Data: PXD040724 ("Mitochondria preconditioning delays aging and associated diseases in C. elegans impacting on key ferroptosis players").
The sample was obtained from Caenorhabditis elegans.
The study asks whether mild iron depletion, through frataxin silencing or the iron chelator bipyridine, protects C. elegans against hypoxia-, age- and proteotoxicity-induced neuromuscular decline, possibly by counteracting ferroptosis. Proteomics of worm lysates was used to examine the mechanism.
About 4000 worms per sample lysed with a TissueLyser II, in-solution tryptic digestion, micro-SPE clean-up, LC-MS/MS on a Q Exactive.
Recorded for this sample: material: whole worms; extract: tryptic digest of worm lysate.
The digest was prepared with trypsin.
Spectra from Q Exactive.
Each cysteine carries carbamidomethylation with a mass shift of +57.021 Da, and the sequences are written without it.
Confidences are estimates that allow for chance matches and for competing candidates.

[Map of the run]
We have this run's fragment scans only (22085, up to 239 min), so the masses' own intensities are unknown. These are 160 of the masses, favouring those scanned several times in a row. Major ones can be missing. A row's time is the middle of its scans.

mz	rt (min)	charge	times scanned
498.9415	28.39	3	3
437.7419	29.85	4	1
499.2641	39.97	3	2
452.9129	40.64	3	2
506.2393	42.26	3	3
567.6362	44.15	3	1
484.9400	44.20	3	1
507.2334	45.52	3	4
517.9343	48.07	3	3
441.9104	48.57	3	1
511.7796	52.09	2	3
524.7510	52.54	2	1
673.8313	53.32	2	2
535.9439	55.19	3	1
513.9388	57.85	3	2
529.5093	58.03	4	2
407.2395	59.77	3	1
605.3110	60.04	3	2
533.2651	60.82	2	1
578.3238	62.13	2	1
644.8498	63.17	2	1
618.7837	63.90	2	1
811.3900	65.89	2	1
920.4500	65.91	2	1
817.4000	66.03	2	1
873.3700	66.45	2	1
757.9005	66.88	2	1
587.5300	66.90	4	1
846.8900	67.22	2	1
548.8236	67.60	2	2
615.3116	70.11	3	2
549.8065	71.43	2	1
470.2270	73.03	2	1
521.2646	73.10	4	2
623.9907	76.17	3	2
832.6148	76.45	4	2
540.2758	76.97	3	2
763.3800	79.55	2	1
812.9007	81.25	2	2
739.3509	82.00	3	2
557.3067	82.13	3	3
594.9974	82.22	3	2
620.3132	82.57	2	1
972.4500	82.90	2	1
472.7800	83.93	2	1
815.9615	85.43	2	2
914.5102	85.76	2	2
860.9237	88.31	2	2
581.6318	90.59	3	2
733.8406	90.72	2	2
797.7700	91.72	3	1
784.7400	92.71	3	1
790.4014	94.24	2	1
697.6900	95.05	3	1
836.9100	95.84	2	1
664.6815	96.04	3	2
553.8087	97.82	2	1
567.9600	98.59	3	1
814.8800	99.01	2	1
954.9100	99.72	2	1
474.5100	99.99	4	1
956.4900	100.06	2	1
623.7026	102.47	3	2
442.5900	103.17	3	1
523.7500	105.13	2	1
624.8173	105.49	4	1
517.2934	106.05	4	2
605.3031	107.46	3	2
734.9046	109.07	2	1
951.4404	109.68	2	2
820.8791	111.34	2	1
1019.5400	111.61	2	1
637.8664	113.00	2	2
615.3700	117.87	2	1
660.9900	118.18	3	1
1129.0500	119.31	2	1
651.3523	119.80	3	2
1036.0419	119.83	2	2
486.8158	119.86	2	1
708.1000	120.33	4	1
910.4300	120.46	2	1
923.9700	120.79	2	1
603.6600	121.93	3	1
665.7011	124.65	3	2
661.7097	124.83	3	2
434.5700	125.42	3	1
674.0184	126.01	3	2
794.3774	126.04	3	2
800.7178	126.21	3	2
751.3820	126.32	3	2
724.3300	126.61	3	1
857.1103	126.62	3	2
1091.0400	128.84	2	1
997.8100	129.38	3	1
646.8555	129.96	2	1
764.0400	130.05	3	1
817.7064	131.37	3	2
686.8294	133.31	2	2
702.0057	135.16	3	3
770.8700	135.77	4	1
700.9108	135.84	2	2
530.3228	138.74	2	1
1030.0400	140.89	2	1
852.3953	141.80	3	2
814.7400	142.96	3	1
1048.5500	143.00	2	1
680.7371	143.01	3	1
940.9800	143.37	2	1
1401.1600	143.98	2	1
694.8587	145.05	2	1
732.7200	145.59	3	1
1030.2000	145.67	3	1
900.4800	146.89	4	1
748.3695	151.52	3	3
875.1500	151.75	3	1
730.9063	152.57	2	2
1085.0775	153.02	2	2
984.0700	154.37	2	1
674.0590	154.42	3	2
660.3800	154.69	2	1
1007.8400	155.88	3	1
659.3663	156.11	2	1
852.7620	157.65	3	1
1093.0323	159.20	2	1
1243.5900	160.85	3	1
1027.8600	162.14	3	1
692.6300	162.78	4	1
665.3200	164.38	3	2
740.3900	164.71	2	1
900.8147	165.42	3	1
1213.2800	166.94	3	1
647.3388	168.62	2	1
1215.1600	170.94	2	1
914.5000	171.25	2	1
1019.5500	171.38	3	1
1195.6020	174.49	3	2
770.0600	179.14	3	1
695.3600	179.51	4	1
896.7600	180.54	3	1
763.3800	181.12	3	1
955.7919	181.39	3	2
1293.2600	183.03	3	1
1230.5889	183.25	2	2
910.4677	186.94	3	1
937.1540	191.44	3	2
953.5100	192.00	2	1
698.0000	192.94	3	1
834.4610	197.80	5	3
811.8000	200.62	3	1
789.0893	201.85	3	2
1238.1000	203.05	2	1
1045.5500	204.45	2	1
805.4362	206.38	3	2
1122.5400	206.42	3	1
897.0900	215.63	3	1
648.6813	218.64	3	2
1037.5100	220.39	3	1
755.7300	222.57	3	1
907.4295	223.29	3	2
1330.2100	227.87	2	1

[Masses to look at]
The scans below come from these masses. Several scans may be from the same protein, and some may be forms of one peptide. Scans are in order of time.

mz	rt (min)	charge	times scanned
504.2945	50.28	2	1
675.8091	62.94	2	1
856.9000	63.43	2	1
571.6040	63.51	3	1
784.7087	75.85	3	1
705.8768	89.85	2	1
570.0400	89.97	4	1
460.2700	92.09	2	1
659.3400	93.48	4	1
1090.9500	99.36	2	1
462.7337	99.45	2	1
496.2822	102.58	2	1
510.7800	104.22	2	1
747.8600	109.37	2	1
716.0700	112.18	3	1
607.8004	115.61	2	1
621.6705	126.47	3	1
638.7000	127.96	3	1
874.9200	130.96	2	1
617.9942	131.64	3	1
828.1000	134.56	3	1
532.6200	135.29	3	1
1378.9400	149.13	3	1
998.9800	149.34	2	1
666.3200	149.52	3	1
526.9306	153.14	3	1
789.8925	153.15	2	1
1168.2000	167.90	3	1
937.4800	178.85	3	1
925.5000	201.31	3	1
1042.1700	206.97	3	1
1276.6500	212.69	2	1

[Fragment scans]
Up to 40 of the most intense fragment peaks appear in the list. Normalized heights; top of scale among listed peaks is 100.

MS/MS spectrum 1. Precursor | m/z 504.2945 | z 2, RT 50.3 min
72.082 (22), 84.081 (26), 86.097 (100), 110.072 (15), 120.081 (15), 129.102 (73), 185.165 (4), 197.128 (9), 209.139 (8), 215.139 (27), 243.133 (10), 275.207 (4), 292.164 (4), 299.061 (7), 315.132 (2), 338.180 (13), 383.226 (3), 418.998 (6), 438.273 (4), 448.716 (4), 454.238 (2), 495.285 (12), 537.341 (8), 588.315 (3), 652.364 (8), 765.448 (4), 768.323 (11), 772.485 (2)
Fragment matches: {"72.082": "immonium V", "84.081": "immonium K-NH3", "86.097": "immonium L/I", "129.102": "y1-H2O", "215.139": "a2", "243.133": "b2", "275.207": "y2", "292.164": "int(YK)", "383.226": "y6++", "438.273": "y3", "495.285": "parent-H2O++", "537.341": "y4", "652.364": "y5", "765.448": "y6"}
Peptide candidates:
#1 ELLDVYKK (confidence 99%)
Source protein: Glutathione peroxidase 2 (gpx-2, O62327) (or a close relative)

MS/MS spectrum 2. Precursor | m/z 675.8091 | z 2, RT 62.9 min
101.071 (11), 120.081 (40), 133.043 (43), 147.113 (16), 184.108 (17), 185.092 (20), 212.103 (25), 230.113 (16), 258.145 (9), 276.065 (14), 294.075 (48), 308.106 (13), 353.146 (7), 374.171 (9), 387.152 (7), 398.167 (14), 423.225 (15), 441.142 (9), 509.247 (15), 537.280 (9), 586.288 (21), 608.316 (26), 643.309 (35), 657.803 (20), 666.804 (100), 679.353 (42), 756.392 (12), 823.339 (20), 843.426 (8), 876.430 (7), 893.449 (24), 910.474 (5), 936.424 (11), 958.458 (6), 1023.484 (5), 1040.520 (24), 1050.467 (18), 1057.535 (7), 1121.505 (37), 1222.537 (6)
Fragment matches: {"101.071": "a1", "120.081": "immonium F", "133.043": "immonium C(cam)", "212.103": "b2-H2O", "230.113": "b2", "276.065": "y2-H2O", "294.075": "y2", "308.106": "int(FC)", "374.171": "int(PEF)", "398.167": "b4-NH3", "441.142": "y3", "666.804": "parent-H2O++", "823.339": "y6", "893.449": "b8-NH3", "910.474": "b8", "936.424": "y7", "1040.520": "b9-NH3", "1050.467": "y8", "1057.535": "b9", "1121.505": "y9"}
Peptide candidates:
#1 QTANLRPEFCD (confidence 99%)
Source protein: T20D4.11-like domain-containing protein (CELE_T13F3.6, O18089)

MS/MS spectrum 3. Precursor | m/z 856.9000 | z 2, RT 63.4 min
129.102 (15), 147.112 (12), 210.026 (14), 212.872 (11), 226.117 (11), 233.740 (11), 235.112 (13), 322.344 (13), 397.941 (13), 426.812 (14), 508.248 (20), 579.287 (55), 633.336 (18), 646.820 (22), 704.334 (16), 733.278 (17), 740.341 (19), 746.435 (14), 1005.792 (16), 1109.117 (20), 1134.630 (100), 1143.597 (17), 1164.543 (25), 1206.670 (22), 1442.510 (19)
Fragment matches: {"129.102": "y1-H2O", "147.112": "y1", "235.112": "b2", "633.336": "y5", "646.820": "y10++", "704.334": "y11++", "746.435": "y6", "1164.543": "y9"}
Peptide candidates:
#1 AYADKCEEIINCVK (confidence 99%)
Source protein: T20D4.11-like domain-containing protein (CELE_T13F3.6, O18089)

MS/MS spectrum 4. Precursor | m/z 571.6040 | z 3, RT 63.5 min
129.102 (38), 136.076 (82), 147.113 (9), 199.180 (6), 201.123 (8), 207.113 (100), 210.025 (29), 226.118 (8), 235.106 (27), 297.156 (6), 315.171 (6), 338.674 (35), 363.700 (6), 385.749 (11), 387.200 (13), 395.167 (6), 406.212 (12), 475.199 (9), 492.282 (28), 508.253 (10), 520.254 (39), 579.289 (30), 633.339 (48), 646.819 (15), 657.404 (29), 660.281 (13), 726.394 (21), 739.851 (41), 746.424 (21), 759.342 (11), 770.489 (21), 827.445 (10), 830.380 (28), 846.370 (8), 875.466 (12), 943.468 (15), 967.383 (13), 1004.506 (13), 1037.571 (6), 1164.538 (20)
The same neutral mass as scan 3, in a different charge state and at about the same time. The peaks in common include scan 3's b2, y1, y5, y6, y9 and y10++.
Fragment matches: {"129.102": "y1-H2O", "136.076": "immonium Y", "147.113": "y1", "207.113": "a2", "235.106": "b2", "406.212": "y3", "475.199": "int(ADKC)", "520.254": "y4", "633.339": "y5", "646.819": "y10++", "739.851": "y12++", "746.424": "y6", "875.466": "y7", "967.383": "b8", "1004.506": "y8", "1164.538": "y9"}
Peptide candidates:
#1 AYADKCEEIINCVK (confidence 99%)
Source protein: T20D4.11-like domain-containing protein (CELE_T13F3.6, O18089)

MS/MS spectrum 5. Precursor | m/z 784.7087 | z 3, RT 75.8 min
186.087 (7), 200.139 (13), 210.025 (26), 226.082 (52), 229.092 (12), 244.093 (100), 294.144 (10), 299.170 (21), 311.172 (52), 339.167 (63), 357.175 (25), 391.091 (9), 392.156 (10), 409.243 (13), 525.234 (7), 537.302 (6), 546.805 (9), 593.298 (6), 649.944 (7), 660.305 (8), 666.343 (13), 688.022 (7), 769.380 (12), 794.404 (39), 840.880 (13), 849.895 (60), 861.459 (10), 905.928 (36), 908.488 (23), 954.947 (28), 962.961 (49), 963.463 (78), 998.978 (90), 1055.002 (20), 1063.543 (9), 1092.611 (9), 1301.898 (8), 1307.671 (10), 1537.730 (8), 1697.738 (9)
Fragment matches: {"186.087": "int(AN)", "226.082": "b2-H2O", "244.093": "b2", "299.170": "int(NIA)", "339.167": "b3-H2O", "357.175": "b3", "391.091": "int(CDD)", "409.243": "y3", "525.234": "b5-NH3", "537.302": "y4", "546.805": "y9++", "666.343": "y5", "769.380": "y13++", "794.404": "y6", "840.880": "y14-NH3++", "905.928": "y15++", "962.961": "y16++", "963.463": "y16++ iso1", "1055.002": "y18++", "1092.611": "y9", "1307.671": "y11", "1537.730": "y13"}
Peptide candidates:
#1 ENIANLCDDQSGKIQEQYVK (confidence 99%)
Source protein: T20D4.11-like domain-containing protein (CELE_T13F3.6, O18089)

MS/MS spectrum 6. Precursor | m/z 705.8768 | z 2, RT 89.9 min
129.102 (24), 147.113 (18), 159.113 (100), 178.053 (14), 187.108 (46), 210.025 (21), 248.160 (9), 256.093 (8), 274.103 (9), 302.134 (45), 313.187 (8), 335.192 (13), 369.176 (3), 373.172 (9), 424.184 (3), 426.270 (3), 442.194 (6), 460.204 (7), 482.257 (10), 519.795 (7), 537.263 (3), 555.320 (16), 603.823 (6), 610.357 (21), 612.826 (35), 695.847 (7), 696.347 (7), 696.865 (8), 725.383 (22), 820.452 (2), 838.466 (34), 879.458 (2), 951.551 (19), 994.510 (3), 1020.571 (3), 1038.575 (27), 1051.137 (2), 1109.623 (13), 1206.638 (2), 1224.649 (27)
Fragment matches: {"129.102": "y1-H2O", "147.113": "y1", "159.113": "a2", "187.108": "b2", "248.160": "y2", "256.093": "int(DAS-H2O)", "274.103": "int(DAS)", "302.134": "b3", "335.192": "y3", "373.172": "b4", "442.194": "b5-H2O", "460.204": "b5", "482.257": "y4", "519.795": "y9++", "603.823": "y11-H2O++", "610.357": "y5", "612.826": "y11++", "725.383": "y6", "820.452": "y7-H2O", "838.466": "y7", "951.551": "y8", "1020.571": "y9-H2O", "1038.575": "y9", "1109.623": "y10", "1206.638": "y11-H2O", "1224.649": "y11"}
Peptide candidates:
#1 SVDASLLDKFSTK (confidence 99%)
Source protein: T20D4.11-like domain-containing protein (CELE_T13F3.6, O18089)

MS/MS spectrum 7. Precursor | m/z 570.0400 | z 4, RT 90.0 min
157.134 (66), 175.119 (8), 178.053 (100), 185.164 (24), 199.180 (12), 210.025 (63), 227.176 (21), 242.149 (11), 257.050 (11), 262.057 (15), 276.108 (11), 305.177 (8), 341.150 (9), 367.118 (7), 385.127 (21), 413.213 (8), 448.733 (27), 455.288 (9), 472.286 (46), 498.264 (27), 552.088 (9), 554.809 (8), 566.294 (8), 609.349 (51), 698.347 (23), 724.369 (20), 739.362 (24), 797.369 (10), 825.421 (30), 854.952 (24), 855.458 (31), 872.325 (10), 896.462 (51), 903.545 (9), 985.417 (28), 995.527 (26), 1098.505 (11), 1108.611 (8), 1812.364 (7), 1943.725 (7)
Fragment matches: {"157.134": "a2", "175.119": "y1", "199.180": "int(LL-CO)", "227.176": "int(LL)", "305.177": "y5++", "367.118": "int(SCH-H2O)", "385.127": "int(SCH)", "413.213": "y7++", "448.733": "y8++", "472.286": "y4", "498.264": "y9++", "554.809": "y10++", "609.349": "y5", "698.347": "y19+++", "724.369": "y6", "825.421": "y7", "854.952": "y16++", "855.458": "y16++ iso1", "896.462": "y8", "995.527": "y9", "1108.611": "y10"}
Peptide candidates:
#1 ALSCHPGGEFLLVATDHPTVR (confidence 99%)
Source protein: Cleavage stimulation factor 50 kDa subunit (cpf-1, Q19864)

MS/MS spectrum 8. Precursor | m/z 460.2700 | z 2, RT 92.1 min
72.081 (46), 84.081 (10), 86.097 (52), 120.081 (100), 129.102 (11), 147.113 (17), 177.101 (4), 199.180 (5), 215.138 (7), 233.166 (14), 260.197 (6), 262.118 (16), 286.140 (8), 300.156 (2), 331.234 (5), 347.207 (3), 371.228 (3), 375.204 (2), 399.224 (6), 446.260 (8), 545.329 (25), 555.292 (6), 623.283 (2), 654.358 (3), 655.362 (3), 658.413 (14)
Fragment matches: {"72.081": "immonium V", "84.081": "immonium K-NH3", "86.097": "immonium L/I", "120.081": "immonium F", "129.102": "y1-H2O", "147.113": "y1", "260.197": "y2", "262.118": "b3", "286.140": "int(VDA)", "300.156": "int(DAI)", "331.234": "y3", "347.207": "a4", "375.204": "b4", "399.224": "int(LVDA)", "446.260": "y4", "545.329": "y5", "658.413": "y6"}
Peptide candidates:
#1 GGFLVDAIK (confidence 90%)
Source protein: Glutathione peroxidase 2 (gpx-2, O62327)

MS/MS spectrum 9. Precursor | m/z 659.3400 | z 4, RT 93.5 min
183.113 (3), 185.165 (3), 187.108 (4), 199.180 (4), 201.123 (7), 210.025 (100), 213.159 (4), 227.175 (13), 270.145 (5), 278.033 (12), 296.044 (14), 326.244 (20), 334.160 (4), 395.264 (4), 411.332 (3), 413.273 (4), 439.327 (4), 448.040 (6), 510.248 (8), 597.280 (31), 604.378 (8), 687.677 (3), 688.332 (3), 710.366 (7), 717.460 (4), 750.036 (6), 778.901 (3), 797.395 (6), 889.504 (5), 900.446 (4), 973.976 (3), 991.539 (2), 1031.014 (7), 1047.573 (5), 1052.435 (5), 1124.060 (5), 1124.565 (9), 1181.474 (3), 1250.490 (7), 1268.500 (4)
Fragment matches: {"183.113": "b2-H2O", "201.123": "b2", "270.145": "b3-H2O", "604.378": "y5", "687.677": "y19+++", "710.366": "y14++", "717.460": "y6", "778.901": "y15++", "889.504": "y8", "900.446": "y17++", "973.976": "y18++", "1031.014": "y19++", "1047.573": "y10", "1124.060": "y21++", "1124.565": "y21++ iso1"}
Peptide candidates:
#1 LSSVSVNFNEHGDSLGTGDISLTKR with an M+1 precursor (confidence 90%)
Source protein: Chromatin target of PRMT1 protein C-terminal domain-containing protein (aly-3, Q21559)

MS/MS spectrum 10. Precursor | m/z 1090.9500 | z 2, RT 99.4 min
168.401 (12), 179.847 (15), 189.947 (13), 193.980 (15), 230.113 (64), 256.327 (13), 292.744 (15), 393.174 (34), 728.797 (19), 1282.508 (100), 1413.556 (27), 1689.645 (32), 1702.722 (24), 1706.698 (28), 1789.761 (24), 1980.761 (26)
Fragment matches: {"230.113": "b2", "393.174": "b3", "1282.508": "y12", "1413.556": "y13", "1689.645": "y15"}
Peptide candidates:
#1 TQYVFEMGMTCNGCANAAR (confidence 90%)
Source protein: Copper transport protein ATOX1 (cuc-1, G5EE41)

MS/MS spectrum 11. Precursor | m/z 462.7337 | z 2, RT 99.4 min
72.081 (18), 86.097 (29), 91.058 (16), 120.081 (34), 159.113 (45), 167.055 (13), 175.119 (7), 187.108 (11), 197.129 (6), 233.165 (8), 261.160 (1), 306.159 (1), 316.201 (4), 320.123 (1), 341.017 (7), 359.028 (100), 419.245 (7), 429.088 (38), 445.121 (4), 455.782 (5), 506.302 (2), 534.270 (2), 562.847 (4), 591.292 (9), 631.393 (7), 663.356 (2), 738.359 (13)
Fragment matches: {"72.081": "immonium V", "86.097": "immonium L/I", "120.081": "immonium F", "159.113": "a2", "175.119": "y1", "187.108": "b2", "306.159": "y2", "320.123": "int(FGD)", "419.245": "y3", "534.270": "y4", "591.292": "y5", "738.359": "y6"}
Peptide candidates:
#1 SVFGDLMR (confidence 99%)
Source protein: Heat shock protein Hsp-16.1/Hsp-16.11 (hsp-16.1, P34696) (or a close relative)

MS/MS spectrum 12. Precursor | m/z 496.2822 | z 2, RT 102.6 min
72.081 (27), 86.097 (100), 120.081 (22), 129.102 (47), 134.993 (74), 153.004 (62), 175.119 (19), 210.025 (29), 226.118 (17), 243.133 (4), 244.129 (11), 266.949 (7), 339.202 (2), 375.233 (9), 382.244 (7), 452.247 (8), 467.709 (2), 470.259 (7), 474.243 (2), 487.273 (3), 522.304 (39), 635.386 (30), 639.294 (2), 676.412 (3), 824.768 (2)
Fragment matches: {"86.097": "immonium L/I", "120.081": "immonium F", "175.119": "y1", "244.129": "int(DK)", "375.233": "y3", "382.244": "y6++", "452.247": "b4-H2O", "470.259": "b4", "487.273": "parent-H2O++", "522.304": "y4", "635.386": "y5"}
Peptide candidates:
#1 [Acetyl]-ADKLFSIR (confidence 99%)
Source protein: Coatomer subunit epsilon (cope-1, O62246)

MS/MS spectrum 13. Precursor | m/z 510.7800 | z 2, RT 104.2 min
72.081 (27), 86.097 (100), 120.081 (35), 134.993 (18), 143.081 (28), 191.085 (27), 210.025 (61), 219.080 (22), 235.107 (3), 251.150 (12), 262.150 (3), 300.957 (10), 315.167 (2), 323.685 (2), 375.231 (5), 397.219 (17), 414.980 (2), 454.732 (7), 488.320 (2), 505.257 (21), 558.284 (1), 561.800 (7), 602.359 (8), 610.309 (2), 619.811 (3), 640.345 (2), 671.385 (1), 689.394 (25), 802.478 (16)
Fragment matches: {"86.097": "immonium L/I", "191.085": "a2", "219.080": "b2", "262.150": "y2", "315.167": "int(ISN)", "375.231": "y3", "488.320": "y4", "602.359": "y5", "671.385": "y6-H2O", "689.394": "y6", "802.478": "y7"}
Peptide candidates:
#1 SMISNLLSR (confidence 99%)
Source protein: Putative phospholipase B-like 3 (Y54F10AM.8, Q9BL07)

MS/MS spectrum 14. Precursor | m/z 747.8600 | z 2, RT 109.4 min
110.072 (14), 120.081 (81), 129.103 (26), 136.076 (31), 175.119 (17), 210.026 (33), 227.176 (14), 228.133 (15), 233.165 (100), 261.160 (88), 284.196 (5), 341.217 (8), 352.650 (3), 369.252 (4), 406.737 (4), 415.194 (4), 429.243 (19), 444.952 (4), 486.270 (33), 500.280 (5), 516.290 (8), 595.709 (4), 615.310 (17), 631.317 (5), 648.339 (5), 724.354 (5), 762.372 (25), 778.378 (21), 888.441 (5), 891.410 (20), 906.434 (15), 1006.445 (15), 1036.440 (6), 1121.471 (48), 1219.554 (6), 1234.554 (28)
Fragment matches: {"120.081": "immonium F", "129.103": "y1-H2O", "227.176": "int(LI)", "233.165": "a2", "261.160": "b2", "429.243": "y4", "486.270": "y5", "615.310": "y6", "762.372": "y7", "891.410": "y8", "1006.445": "y9", "1121.471": "y10", "1234.554": "y11"}
Peptide candidates:
#1 FLIDDEFEGPNAK (confidence 99%)
Source protein: Chitin-binding domain protein cbd-1 (cbd-1, O45599)
Further peaks fit a co-eluting peptide: NTLKFDSDDVTVQFDGVNAR (3+, m/z 747.70): y1 175.119, y5 516.290, y6 631.317, y7 778.378, y8 906.434

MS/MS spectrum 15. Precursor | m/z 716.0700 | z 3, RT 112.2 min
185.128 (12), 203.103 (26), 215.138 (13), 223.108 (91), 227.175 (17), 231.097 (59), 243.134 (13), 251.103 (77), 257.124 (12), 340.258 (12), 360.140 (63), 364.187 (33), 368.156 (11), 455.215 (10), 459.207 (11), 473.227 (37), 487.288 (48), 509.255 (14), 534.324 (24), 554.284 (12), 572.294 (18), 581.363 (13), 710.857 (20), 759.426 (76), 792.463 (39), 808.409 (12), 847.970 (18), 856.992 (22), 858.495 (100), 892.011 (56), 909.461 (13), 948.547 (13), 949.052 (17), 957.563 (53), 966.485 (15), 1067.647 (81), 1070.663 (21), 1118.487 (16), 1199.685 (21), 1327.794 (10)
Fragment matches: {"185.128": "int(IA)", "215.138": "int(EI-CO)", "223.108": "a2", "243.134": "int(EI)", "251.103": "b2", "257.124": "int(AQG)", "364.187": "b3", "487.288": "y5", "534.324": "y10++", "581.363": "int(PLKEI)", "792.463": "y15++", "892.011": "y17++", "948.547": "y18++", "949.052": "y18++ iso1", "1067.647": "y10", "1327.794": "y12"}
Peptide candidates:
#1 SYIAQGQAFIPLKEIPAATK (confidence 90%)
Source protein: Coatomer subunit epsilon (cope-1, O62246)
Further peaks fit a co-eluting peptide: TEELVVGDIVEVK (2+, m/z 715.39): b2 231.097, b3 360.140, b4 473.227, b5 572.294, y7 759.426, y8 858.495, y9 957.563, y11 1199.685

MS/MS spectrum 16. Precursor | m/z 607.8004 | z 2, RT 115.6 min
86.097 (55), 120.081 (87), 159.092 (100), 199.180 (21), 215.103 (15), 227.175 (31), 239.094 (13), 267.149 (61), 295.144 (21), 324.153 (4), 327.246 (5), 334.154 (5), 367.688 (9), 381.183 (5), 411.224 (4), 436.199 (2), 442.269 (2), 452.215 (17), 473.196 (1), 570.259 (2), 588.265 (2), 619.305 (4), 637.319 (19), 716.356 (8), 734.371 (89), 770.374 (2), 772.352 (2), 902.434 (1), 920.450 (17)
Fragment matches: {"120.081": "immonium F", "159.092": "immonium W", "267.149": "a2", "295.144": "b2", "324.153": "int(PPE)", "334.154": "int(FW)", "367.688": "y6++", "411.224": "y3", "452.215": "y7-NH3++", "588.265": "int(PPETY)", "619.305": "y5-H2O", "637.319": "y5", "716.356": "y6-H2O", "734.371": "y6", "902.434": "y7-H2O", "920.450": "y7"}
Peptide candidates:
#1 FFWPPETYK (confidence 99%)
Source protein: T20D4.11-like domain-containing protein (CELE_T13F3.6, O18089)

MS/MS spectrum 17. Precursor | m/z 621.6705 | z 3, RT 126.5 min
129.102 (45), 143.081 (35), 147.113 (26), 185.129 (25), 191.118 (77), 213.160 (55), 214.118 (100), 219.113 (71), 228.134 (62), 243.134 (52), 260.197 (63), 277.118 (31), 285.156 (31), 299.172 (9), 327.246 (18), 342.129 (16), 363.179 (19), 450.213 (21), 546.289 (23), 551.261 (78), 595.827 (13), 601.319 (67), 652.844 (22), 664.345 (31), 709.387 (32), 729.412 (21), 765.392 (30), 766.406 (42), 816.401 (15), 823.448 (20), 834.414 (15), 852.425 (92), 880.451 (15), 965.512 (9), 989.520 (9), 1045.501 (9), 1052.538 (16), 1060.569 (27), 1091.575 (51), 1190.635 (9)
Fragment matches: {"129.102": "y1-H2O", "147.113": "y1", "191.118": "a2", "219.113": "b2", "260.197": "y2", "299.172": "int(AIN)", "342.129": "int(PED)", "546.289": "y9++", "595.827": "y10++", "601.319": "y5", "652.844": "y11++", "709.387": "y12++", "729.412": "y6", "766.406": "y13++", "1091.575": "y9", "1190.635": "y10"}
Peptide candidates:
#1 FAINLNVSQFKPEDLK (confidence 99%)
Source protein: Heat shock protein Hsp-16.1/Hsp-16.11 (hsp-16.1, P34696) (or a close relative)
Further peaks fit a co-eluting peptide: AAAAPTISQSISTLTSGMR (3+, m/z 621.66): b2 143.081, b3 214.118, b4 285.156, y3 363.179, y4 450.213, y5 551.261, y6 664.345, y7 765.392, y8 852.425, y9 965.512, y10 1052.538

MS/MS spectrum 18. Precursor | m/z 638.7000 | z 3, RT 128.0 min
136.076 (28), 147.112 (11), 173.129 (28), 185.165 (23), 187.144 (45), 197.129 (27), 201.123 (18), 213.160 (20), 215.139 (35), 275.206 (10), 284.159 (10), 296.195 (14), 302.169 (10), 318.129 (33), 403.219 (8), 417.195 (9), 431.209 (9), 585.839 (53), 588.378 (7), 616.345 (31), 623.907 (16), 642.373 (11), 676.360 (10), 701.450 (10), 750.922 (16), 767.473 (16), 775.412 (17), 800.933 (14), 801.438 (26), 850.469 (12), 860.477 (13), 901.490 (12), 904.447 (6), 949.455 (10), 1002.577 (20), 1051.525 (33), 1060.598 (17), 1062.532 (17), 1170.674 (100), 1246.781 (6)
Fragment matches: {"147.112": "y1", "173.129": "int(TV-CO)", "185.165": "int(VL-CO)", "187.144": "a2", "197.129": "b2-H2O", "201.123": "int(TV)", "213.160": "int(VL)", "215.139": "b2", "275.206": "y2", "284.159": "int(TVT-H2O)", "296.195": "b3-H2O", "302.169": "int(TVT)", "318.129": "int(TTD)", "403.219": "int(TVTT)", "417.195": "int(VTTD)", "431.209": "int(TTDL)", "585.839": "y11++", "588.378": "y5", "642.373": "y12++", "701.450": "y6", "800.933": "y15++", "801.438": "y15++ iso1", "850.469": "y16++", "1002.577": "y9", "1170.674": "y11"}
Peptide candidates:
#1 ITVTTDLPASDVLEALKK (confidence 99%)
Source protein: Copper transport protein ATOX1 (cuc-1, G5EE41)

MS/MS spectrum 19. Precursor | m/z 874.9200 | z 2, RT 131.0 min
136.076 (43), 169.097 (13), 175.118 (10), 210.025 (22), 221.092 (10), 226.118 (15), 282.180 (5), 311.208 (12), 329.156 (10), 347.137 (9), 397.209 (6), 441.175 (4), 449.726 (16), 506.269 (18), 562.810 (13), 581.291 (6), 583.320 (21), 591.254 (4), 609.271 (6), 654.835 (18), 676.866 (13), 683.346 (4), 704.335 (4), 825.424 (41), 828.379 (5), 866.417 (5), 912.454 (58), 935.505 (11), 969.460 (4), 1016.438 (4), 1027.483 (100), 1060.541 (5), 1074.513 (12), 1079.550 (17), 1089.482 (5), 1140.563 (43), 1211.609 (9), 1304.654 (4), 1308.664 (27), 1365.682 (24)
Fragment matches: {"136.076": "immonium Y", "169.097": "int(PA)", "175.118": "y1", "221.092": "b2", "226.118": "int(GPA)", "282.180": "int(PAI)", "397.209": "int(PAID)", "441.175": "b4", "581.291": "int(PAIDSP)", "591.254": "b6-H2O", "609.271": "b6", "654.835": "y12++", "683.346": "y13++", "704.335": "b7-H2O", "825.424": "y7", "866.417": "parent-NH3++", "912.454": "y8", "1027.483": "y9", "1140.563": "y10", "1211.609": "y11", "1308.664": "y12", "1365.682": "y13"}
Peptide candidates:
#1 YGYGPAIDSPFSTAFR (confidence 99%)
Source protein: Chitin-binding domain protein cbd-1 (cbd-1, O45599)

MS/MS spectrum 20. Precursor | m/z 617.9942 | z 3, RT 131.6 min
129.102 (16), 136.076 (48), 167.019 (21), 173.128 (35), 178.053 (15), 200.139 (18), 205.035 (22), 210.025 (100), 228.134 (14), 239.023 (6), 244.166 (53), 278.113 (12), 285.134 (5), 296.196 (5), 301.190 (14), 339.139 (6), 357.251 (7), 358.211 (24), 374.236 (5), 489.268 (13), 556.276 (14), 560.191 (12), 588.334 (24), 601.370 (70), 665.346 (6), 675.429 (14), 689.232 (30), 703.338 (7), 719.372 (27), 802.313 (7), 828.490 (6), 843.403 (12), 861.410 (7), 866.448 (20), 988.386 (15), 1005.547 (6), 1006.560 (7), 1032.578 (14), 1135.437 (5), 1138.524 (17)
Fragment matches: {"129.102": "y1-H2O", "136.076": "immonium Y", "244.166": "y2", "301.190": "y5++", "357.251": "y3", "358.211": "int(IPF)", "556.276": "b4", "601.370": "y5", "703.338": "b5", "828.490": "y7", "843.403": "b7-H2O", "861.410": "b7", "1138.524": "b9"}
Peptide candidates:
#1 KYTYFASYNIPFLPK (confidence 99%)
Source protein: Putative phospholipase B-like 3 (Y54F10AM.8, Q9BL07)
Further peaks fit a co-eluting peptide: HFCDELGEFMVDNLK (3+, m/z 618.61): b2 285.134, y4 489.268, b4 560.191, y5 588.334, b5 689.232, y6 719.372, b6 802.313, y7 866.448, b8 988.386

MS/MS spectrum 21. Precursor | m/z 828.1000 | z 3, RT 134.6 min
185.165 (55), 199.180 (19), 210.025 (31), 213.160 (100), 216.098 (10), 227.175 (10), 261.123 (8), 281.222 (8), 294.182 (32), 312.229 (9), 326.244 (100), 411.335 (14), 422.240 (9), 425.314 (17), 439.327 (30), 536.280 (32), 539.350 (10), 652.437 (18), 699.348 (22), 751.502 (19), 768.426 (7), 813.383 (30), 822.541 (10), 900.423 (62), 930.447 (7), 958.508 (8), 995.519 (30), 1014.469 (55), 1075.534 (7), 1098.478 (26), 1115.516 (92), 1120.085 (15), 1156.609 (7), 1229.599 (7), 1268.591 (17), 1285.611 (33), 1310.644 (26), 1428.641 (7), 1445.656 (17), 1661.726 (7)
Fragment matches: {"185.165": "a2", "199.180": "int(LI-CO)", "213.160": "b2", "216.098": "int(SQ)", "227.175": "int(LI)", "294.182": "y2", "326.244": "b3", "411.335": "a4", "422.240": "y3", "439.327": "b4", "536.280": "y4", "652.437": "b6", "699.348": "y5", "751.502": "b7", "813.383": "y6", "822.541": "b8", "900.423": "y7", "1014.469": "y8", "1098.478": "y9-NH3", "1115.516": "y9", "1268.591": "y11-NH3", "1285.611": "y11", "1428.641": "y12-NH3", "1445.656": "y12"}
Peptide candidates:
#1 VLIIVNVASQCGLTNSNYNQFK (confidence 99%)
Source protein: Glutathione peroxidase 2 (gpx-2, O62327)

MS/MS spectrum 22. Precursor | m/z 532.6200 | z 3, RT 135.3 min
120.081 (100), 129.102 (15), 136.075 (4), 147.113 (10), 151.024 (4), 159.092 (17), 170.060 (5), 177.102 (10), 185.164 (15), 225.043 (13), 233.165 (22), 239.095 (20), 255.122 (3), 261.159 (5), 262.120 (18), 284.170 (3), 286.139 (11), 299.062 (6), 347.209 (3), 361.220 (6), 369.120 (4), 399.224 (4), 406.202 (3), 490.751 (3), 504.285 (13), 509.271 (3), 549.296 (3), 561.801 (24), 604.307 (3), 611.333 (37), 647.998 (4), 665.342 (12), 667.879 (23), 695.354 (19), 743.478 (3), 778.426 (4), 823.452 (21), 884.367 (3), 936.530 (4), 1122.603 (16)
Against scan 8, this peptide measures about 676.31 Da heavier. Shared peaks include scan 8's b3 and y1. Moved by the same mass: scan 8's y2 to 936.530 (y7 here).
Fragment matches: {"120.081": "immonium F", "129.102": "y1-H2O", "147.113": "y1", "159.092": "immonium W", "233.165": "int(FL-CO)", "261.159": "int(FL)", "262.120": "b3", "286.139": "int(VDA)", "399.224": "int(LVDA)", "504.285": "y8++", "509.271": "y4", "561.801": "y9++", "611.333": "y10++", "667.879": "y11++", "695.354": "y5", "823.452": "y6", "936.530": "y7", "1122.603": "y9"}
Peptide candidates:
#1 GGFLVDAIKWNFTK (confidence 90%)
Source protein: Glutathione peroxidase 2 (gpx-2, O62327)

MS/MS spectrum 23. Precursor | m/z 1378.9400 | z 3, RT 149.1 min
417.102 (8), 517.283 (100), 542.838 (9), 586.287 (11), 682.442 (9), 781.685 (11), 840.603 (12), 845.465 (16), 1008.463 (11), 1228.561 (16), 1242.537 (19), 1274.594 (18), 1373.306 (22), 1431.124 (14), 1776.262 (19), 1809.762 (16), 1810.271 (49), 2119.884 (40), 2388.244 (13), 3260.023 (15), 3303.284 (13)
Fragment matches: {"517.283": "y4", "586.287": "b5", "845.465": "y7", "1008.463": "b17++", "1228.561": "b21++", "1274.594": "b11", "1431.124": "y23++", "1809.762": "b30++", "1810.271": "b30++ iso1", "2119.884": "y17"}
Peptide candidates:
#1 KDDNISCLNTLFNDVHEPEVDECDQ[Deamidated]WDSLQPCIK (confidence 50%)
#2 none of these (confidence 50%)
Source protein: T20D4.11-like domain-containing protein (CELE_T13F3.6, O18089), if the peptide is right

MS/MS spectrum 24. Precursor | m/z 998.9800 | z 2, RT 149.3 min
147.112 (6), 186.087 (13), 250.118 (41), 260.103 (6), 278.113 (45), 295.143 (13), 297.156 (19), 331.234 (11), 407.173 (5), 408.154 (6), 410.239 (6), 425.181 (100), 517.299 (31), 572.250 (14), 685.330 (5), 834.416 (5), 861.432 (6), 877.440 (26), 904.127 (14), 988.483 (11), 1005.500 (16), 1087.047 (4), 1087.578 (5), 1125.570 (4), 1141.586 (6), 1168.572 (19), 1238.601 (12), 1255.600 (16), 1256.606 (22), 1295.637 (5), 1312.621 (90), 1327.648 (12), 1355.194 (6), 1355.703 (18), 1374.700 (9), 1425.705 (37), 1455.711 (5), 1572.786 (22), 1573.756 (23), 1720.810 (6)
Fragment matches: {"147.112": "y1", "250.118": "a2", "260.103": "b2-H2O", "278.113": "b2", "295.143": "int(FF)", "331.234": "y3", "407.173": "b3-H2O", "408.154": "b3-NH3", "425.181": "b3", "517.299": "y5", "572.250": "b4", "685.330": "b5", "877.440": "y8", "988.483": "y9-NH3", "1005.500": "y9", "1168.572": "y10", "1255.600": "y11", "1256.606": "y11 iso1", "1312.621": "y12", "1425.705": "y13", "1572.786": "y14"}
Peptide candidates:
#1 NYFFLGSYQSCIGEALK (confidence 99%)
Source protein: Coatomer subunit epsilon (cope-1, O62246)

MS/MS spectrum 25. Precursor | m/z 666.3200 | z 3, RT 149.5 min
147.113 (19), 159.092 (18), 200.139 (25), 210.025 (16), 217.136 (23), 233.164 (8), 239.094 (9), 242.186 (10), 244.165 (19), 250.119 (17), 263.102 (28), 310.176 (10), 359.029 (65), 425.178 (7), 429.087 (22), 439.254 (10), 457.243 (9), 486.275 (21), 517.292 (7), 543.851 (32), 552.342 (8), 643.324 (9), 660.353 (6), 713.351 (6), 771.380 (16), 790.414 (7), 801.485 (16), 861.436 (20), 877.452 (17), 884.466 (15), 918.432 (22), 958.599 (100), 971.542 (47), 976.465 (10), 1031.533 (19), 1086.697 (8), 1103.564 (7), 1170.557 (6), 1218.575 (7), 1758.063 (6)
Same neutral mass as scan 24, in a different charge state and at about the same time. The peaks in common include scan 24's b3, y1, y5 and y8.
Fragment matches: {"147.113": "y1", "242.186": "y2-H2O", "250.119": "a2", "425.178": "b3", "517.292": "y5", "713.351": "y13++", "790.414": "y7", "877.452": "y8"}
Peptide candidates:
#1 NYFFLGSYQSCIGEALK (confidence 90%)
Source protein: Coatomer subunit epsilon (cope-1, O62246)

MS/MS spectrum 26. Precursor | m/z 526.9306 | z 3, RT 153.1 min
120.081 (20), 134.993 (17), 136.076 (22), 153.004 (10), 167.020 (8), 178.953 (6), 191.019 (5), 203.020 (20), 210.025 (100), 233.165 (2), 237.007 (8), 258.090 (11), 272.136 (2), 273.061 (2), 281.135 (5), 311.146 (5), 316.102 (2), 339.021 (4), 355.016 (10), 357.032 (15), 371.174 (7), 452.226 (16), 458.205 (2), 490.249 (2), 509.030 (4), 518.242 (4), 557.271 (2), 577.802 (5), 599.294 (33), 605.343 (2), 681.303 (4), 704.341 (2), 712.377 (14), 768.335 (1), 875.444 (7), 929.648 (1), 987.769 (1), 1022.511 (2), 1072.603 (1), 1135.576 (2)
Fragment matches: {"120.081": "immonium F", "136.076": "immonium Y", "272.136": "y2-NH3", "371.174": "int(PCL)", "452.226": "y3", "458.205": "int(SPCL)", "518.242": "int(PCLF)", "557.271": "b5", "599.294": "y4", "681.303": "int(PCLFY)", "704.341": "b6", "712.377": "y5", "875.444": "y6", "1022.511": "y7", "1135.576": "y8"}
Peptide candidates:
#1 VSPCLFYIFYNR (confidence 99%)
Source protein: T20D4.11-like domain-containing protein (CELE_T13F3.6, O18089)

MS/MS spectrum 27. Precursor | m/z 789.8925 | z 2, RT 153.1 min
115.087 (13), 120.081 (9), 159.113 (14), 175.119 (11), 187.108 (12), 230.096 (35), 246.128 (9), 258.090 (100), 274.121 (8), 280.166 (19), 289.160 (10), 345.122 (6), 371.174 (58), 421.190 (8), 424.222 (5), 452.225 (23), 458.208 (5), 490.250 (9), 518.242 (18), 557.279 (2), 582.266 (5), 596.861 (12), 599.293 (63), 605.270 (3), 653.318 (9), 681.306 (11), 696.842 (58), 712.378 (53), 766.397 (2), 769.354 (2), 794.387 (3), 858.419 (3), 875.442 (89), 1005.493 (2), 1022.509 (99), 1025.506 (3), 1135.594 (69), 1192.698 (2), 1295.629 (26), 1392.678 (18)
Same neutral mass as scan 26, at another charge and at about the same time. The peaks in common include that scan's b5, y3, y4, y5, y6, y7 and y8.
Fragment matches: {"120.081": "immonium F", "159.113": "a2", "175.119": "y1", "187.108": "b2", "230.096": "int(PC-CO)", "246.128": "int(CL-CO)", "258.090": "int(PC)", "274.121": "int(CL)", "289.160": "y2", "345.122": "int(SPC)", "371.174": "int(PCL)", "421.190": "int(CLF)", "424.222": "int(LFY)", "452.225": "y3", "458.208": "int(SPCL)", "518.242": "int(PCLF)", "557.279": "b5", "582.266": "y4-NH3", "599.293": "y4", "681.306": "int(PCLFY)", "696.842": "y10++", "712.378": "y5", "794.387": "int(PCLFYI)", "858.419": "y6-NH3", "875.442": "y6", "1022.509": "y7", "1135.594": "y8", "1295.629": "y9", "1392.678": "y10"}
Peptide candidates:
#1 VSPCLFYIFYNR (confidence 99%)
Source protein: T20D4.11-like domain-containing protein (CELE_T13F3.6, O18089)

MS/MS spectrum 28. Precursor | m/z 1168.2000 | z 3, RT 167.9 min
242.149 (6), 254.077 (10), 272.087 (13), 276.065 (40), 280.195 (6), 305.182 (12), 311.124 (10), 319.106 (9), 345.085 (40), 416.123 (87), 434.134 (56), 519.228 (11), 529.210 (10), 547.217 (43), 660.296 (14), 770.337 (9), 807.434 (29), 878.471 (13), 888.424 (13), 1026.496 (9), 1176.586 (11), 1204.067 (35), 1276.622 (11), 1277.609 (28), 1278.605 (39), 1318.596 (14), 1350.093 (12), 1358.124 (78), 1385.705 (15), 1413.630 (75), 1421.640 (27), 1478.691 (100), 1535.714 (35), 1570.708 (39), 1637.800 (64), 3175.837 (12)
Fragment matches: {"242.149": "int(LQ)", "276.065": "b2", "305.182": "y3", "319.106": "int(CSA)", "345.085": "b3-H2O", "416.123": "b4-H2O", "434.134": "b4", "529.210": "b5-H2O", "547.217": "b5", "660.296": "b6", "807.434": "y7", "878.471": "y8", "1204.067": "y22++", "1277.609": "y23++", "1637.800": "y15"}
Peptide candidates:
#1 DCSAILQCFGGELFEHPSCQSSLAFNQLTGK with an M+1 precursor (confidence 80%)
#2 DCSAILQ[Deamidated]CFGGELFEHPSCQSSLAFNQLTGK (confidence 5%)
A deamidated peptide is hard to tell from a heavier isotope of the unmodified one.
Source protein: Chitin-binding domain protein cbd-1 (cbd-1, O45599)

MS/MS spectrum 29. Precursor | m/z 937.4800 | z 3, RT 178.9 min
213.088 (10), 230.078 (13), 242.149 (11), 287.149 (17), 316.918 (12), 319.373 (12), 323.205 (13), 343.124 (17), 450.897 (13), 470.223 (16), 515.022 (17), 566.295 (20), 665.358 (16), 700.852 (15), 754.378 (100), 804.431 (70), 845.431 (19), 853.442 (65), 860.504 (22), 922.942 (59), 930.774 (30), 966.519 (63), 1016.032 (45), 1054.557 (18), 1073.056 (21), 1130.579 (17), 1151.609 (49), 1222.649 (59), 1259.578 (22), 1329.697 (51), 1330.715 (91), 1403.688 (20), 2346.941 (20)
Fragment matches: {"566.295": "y6", "754.378": "y8", "853.442": "y9", "966.519": "y10", "1151.609": "y12", "1222.649": "y13", "1259.578": "b11"}
Peptide candidates:
#1 KMNQIDEDATLSQLANALVTSFGASGK with an M+1 precursor (confidence 60%)
#2 KMNQIDEDATLSQ[Deamidated]LANALVTSFGASGK (confidence 15%)
#3 KMN[Deamidated]QIDEDATLSQLANALVTSFGASGK (confidence 10%)
#4 none of these (confidence 15%)
A deamidated peptide is hard to tell from a heavier isotope of the unmodified one.
Source protein: Coatomer subunit epsilon (cope-1, O62246)

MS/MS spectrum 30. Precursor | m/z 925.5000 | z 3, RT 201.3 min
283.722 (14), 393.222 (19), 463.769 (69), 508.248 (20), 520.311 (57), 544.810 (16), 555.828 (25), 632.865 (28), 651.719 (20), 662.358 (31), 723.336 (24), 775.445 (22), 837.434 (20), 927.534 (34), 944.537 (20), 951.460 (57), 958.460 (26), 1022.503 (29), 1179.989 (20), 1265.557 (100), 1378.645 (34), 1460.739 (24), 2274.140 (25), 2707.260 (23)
Fragment matches: {"393.222": "y3", "463.769": "b9++", "508.248": "y4", "520.311": "b10++", "555.828": "b11++", "632.865": "b13-H2O++", "723.336": "y6", "951.460": "y8", "1022.503": "y9", "1265.557": "y11", "1378.645": "y12"}
Peptide candidates:
#1 NIKSEIAAVLAATILNEADLSQDAFR with an M+1 precursor (confidence 90%)
Source protein: Coatomer subunit epsilon (cope-1, O62246)

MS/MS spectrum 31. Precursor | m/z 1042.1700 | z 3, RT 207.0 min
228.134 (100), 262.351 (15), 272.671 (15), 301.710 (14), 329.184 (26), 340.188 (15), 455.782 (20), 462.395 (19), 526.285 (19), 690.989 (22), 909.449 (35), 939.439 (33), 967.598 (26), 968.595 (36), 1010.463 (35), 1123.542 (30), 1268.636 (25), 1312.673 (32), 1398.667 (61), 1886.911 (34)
Fragment matches: {"228.134": "b2", "329.184": "b3", "340.188": "int(PEI)", "939.439": "y8", "1010.463": "y9", "1123.542": "y10", "1886.911": "y16"}
Peptide candidates:
#1 NLTPEIGFDLHPIYMMQLAGDMFDLNK with an M+1 precursor (confidence 40%)
#2 NLTPEIGFDLHPIYMMQ[Deamidated]LAGDMFDLNK (confidence 20%)
#3 none of these (confidence 40%)
A deamidated peptide is hard to tell from a heavier isotope of the unmodified one.
Source protein: Putative phospholipase B-like 3 (Y54F10AM.8, Q9BL07), if the peptide is right

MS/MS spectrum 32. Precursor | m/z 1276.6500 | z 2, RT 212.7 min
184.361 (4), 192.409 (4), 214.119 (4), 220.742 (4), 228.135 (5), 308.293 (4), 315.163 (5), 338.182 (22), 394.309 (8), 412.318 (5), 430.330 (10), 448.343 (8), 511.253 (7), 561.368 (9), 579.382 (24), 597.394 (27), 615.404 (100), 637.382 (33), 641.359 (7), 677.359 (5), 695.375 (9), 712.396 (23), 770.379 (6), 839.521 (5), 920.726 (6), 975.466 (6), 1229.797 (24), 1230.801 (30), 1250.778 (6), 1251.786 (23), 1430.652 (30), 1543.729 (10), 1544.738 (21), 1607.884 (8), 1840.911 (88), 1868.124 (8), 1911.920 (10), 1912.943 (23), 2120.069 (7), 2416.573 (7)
Fragment matches: {"214.119": "b2", "315.163": "int(NIS)", "338.182": "y2", "511.253": "b5-NH3", "641.359": "b6", "695.375": "b7-NH3", "712.396": "b7", "770.379": "y6", "1430.652": "y12", "1543.729": "y13", "1840.911": "y16", "1911.920": "y17"}
Peptide candidates:
#1 VNISNLAPTVISSDLEELFGDYR (confidence 90%)
Source protein: Chromatin target of PRMT1 protein C-terminal domain-containing protein (aly-3, Q21559)

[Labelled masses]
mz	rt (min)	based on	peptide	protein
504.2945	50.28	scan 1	ELLDVYKK	gpx-2 (or a close relative)
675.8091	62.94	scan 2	QTANLRPEFCD	T20D4.11-like domain-containing protein (O18089)
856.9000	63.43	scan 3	AYADKCEEIINCVK	T20D4.11-like domain-containing protein (O18089)
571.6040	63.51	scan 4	AYADKCEEIINCVK	T20D4.11-like domain-containing protein (O18089)
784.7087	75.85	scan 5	ENIANLCDDQSGKIQEQYVK	T20D4.11-like domain-containing protein (O18089)
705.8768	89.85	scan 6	SVDASLLDKFSTK	T20D4.11-like domain-containing protein (O18089)
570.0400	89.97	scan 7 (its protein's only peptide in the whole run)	ALSCHPGGEFLLVATDHPTVR	cpf-1 (rests on one peptide)
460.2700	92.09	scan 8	GGFLVDAIK	gpx-2
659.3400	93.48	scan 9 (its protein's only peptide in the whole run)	LSSVSVNFNEHGDSLGTGDISLTKR with an M+1 precursor	aly-3 (rests on one peptide)
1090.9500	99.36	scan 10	TQYVFEMGMTCNGCANAAR	cuc-1
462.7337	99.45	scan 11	SVFGDLMR	hsp-16.1 (or a close relative)
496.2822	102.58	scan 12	[Acetyl]-ADKLFSIR	cope-1
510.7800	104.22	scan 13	SMISNLLSR	Y54F10AM.8
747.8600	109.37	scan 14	FLIDDEFEGPNAK	cbd-1
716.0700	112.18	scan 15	SYIAQGQAFIPLKEIPAATK	cope-1
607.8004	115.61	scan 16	FFWPPETYK	T20D4.11-like domain-containing protein (O18089)
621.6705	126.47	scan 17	FAINLNVSQFKPEDLK	hsp-16.1 (or a close relative)
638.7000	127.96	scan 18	ITVTTDLPASDVLEALKK	cuc-1
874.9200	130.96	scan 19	YGYGPAIDSPFSTAFR	cbd-1
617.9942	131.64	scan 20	KYTYFASYNIPFLPK	Y54F10AM.8
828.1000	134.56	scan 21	VLIIVNVASQCGLTNSNYNQFK	gpx-2
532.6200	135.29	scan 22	GGFLVDAIKWNFTK	gpx-2
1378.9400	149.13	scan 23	KDDNISCLNTLFNDVHEPEVDECDQ[Deamidated]WDSLQPCIK (only a guess)	T20D4.11-like domain-containing protein (O18089), if the peptide is right
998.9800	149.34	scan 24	NYFFLGSYQSCIGEALK	cope-1
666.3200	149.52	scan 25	NYFFLGSYQSCIGEALK	cope-1
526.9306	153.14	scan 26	VSPCLFYIFYNR	T20D4.11-like domain-containing protein (O18089)
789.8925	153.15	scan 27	VSPCLFYIFYNR	T20D4.11-like domain-containing protein (O18089)
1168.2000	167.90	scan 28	DCSAILQCFGGELFEHPSCQSSLAFNQLTGK with an M+1 precursor (uncertain)	cbd-1
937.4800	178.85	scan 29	KMNQIDEDATLSQLANALVTSFGASGK with an M+1 precursor (uncertain)	cope-1
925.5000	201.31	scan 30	NIKSEIAAVLAATILNEADLSQDAFR with an M+1 precursor	cope-1
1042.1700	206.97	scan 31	NLTPEIGFDLHPIYMMQLAGDMFDLNK with an M+1 precursor (only a guess)	Y54F10AM.8, if the peptide is right
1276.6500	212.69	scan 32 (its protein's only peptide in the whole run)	VNISNLAPTVISSDLEELFGDYR	aly-3 (rests on one peptide)

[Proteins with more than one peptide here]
- Scans 1, 8, 21 and 22: 4 peptides of Glutathione peroxidase 2 (gpx-2, O62327). These scans cover residues 26-55 and 116-129 of its 163 residues. 1 of the peptides could also come from a close relative.
- Scans 2, 3, 4, 5, 6, 16, 26 and 27: 6 peptides of T20D4.11-like domain-containing protein (CELE_T13F3.6, O18089). These scans cover residues 44-91 and 138-168 of its 168 residues. Scan 23 may belong here too.
- Scans 9 and 32: 2 peptides of Chromatin target of PRMT1 protein C-terminal domain-containing protein (aly-3, Q21559). These scans cover residues 76-123 of its 240 residues.
- Scans 10 and 18: 2 peptides of Copper transport protein ATOX1 (cuc-1, G5EE41). These scans cover residues 2-20 and 43-60 of its 69 residues.
- Scans 11 and 17: 2 peptides of Heat shock protein Hsp-16.1/Hsp-16.11 (hsp-16.1, P34696). These scans cover residues 13-20 and 50-65 of its 145 residues. Each could also come from a close relative.
- Scans 12, 15, 24, 25, 29 and 30: 5 peptides of Coatomer subunit epsilon (cope-1, O62246). These scans cover residues 2-26, 45-64, 99-124 and 157-183 of its 292 residues.
- Scans 13 and 20: 2 peptides of Putative phospholipase B-like 3 (Y54F10AM.8, Q9BL07). These scans cover residues 330-338 and 400-414 of its 581 residues. Scan 31 may belong here too.
- Scans 14, 19 and 28: 3 peptides of Chitin-binding domain protein cbd-1 (cbd-1, O45599). These scans cover residues 432-447, 480-492 and 1195-1225 of its 1319 residues.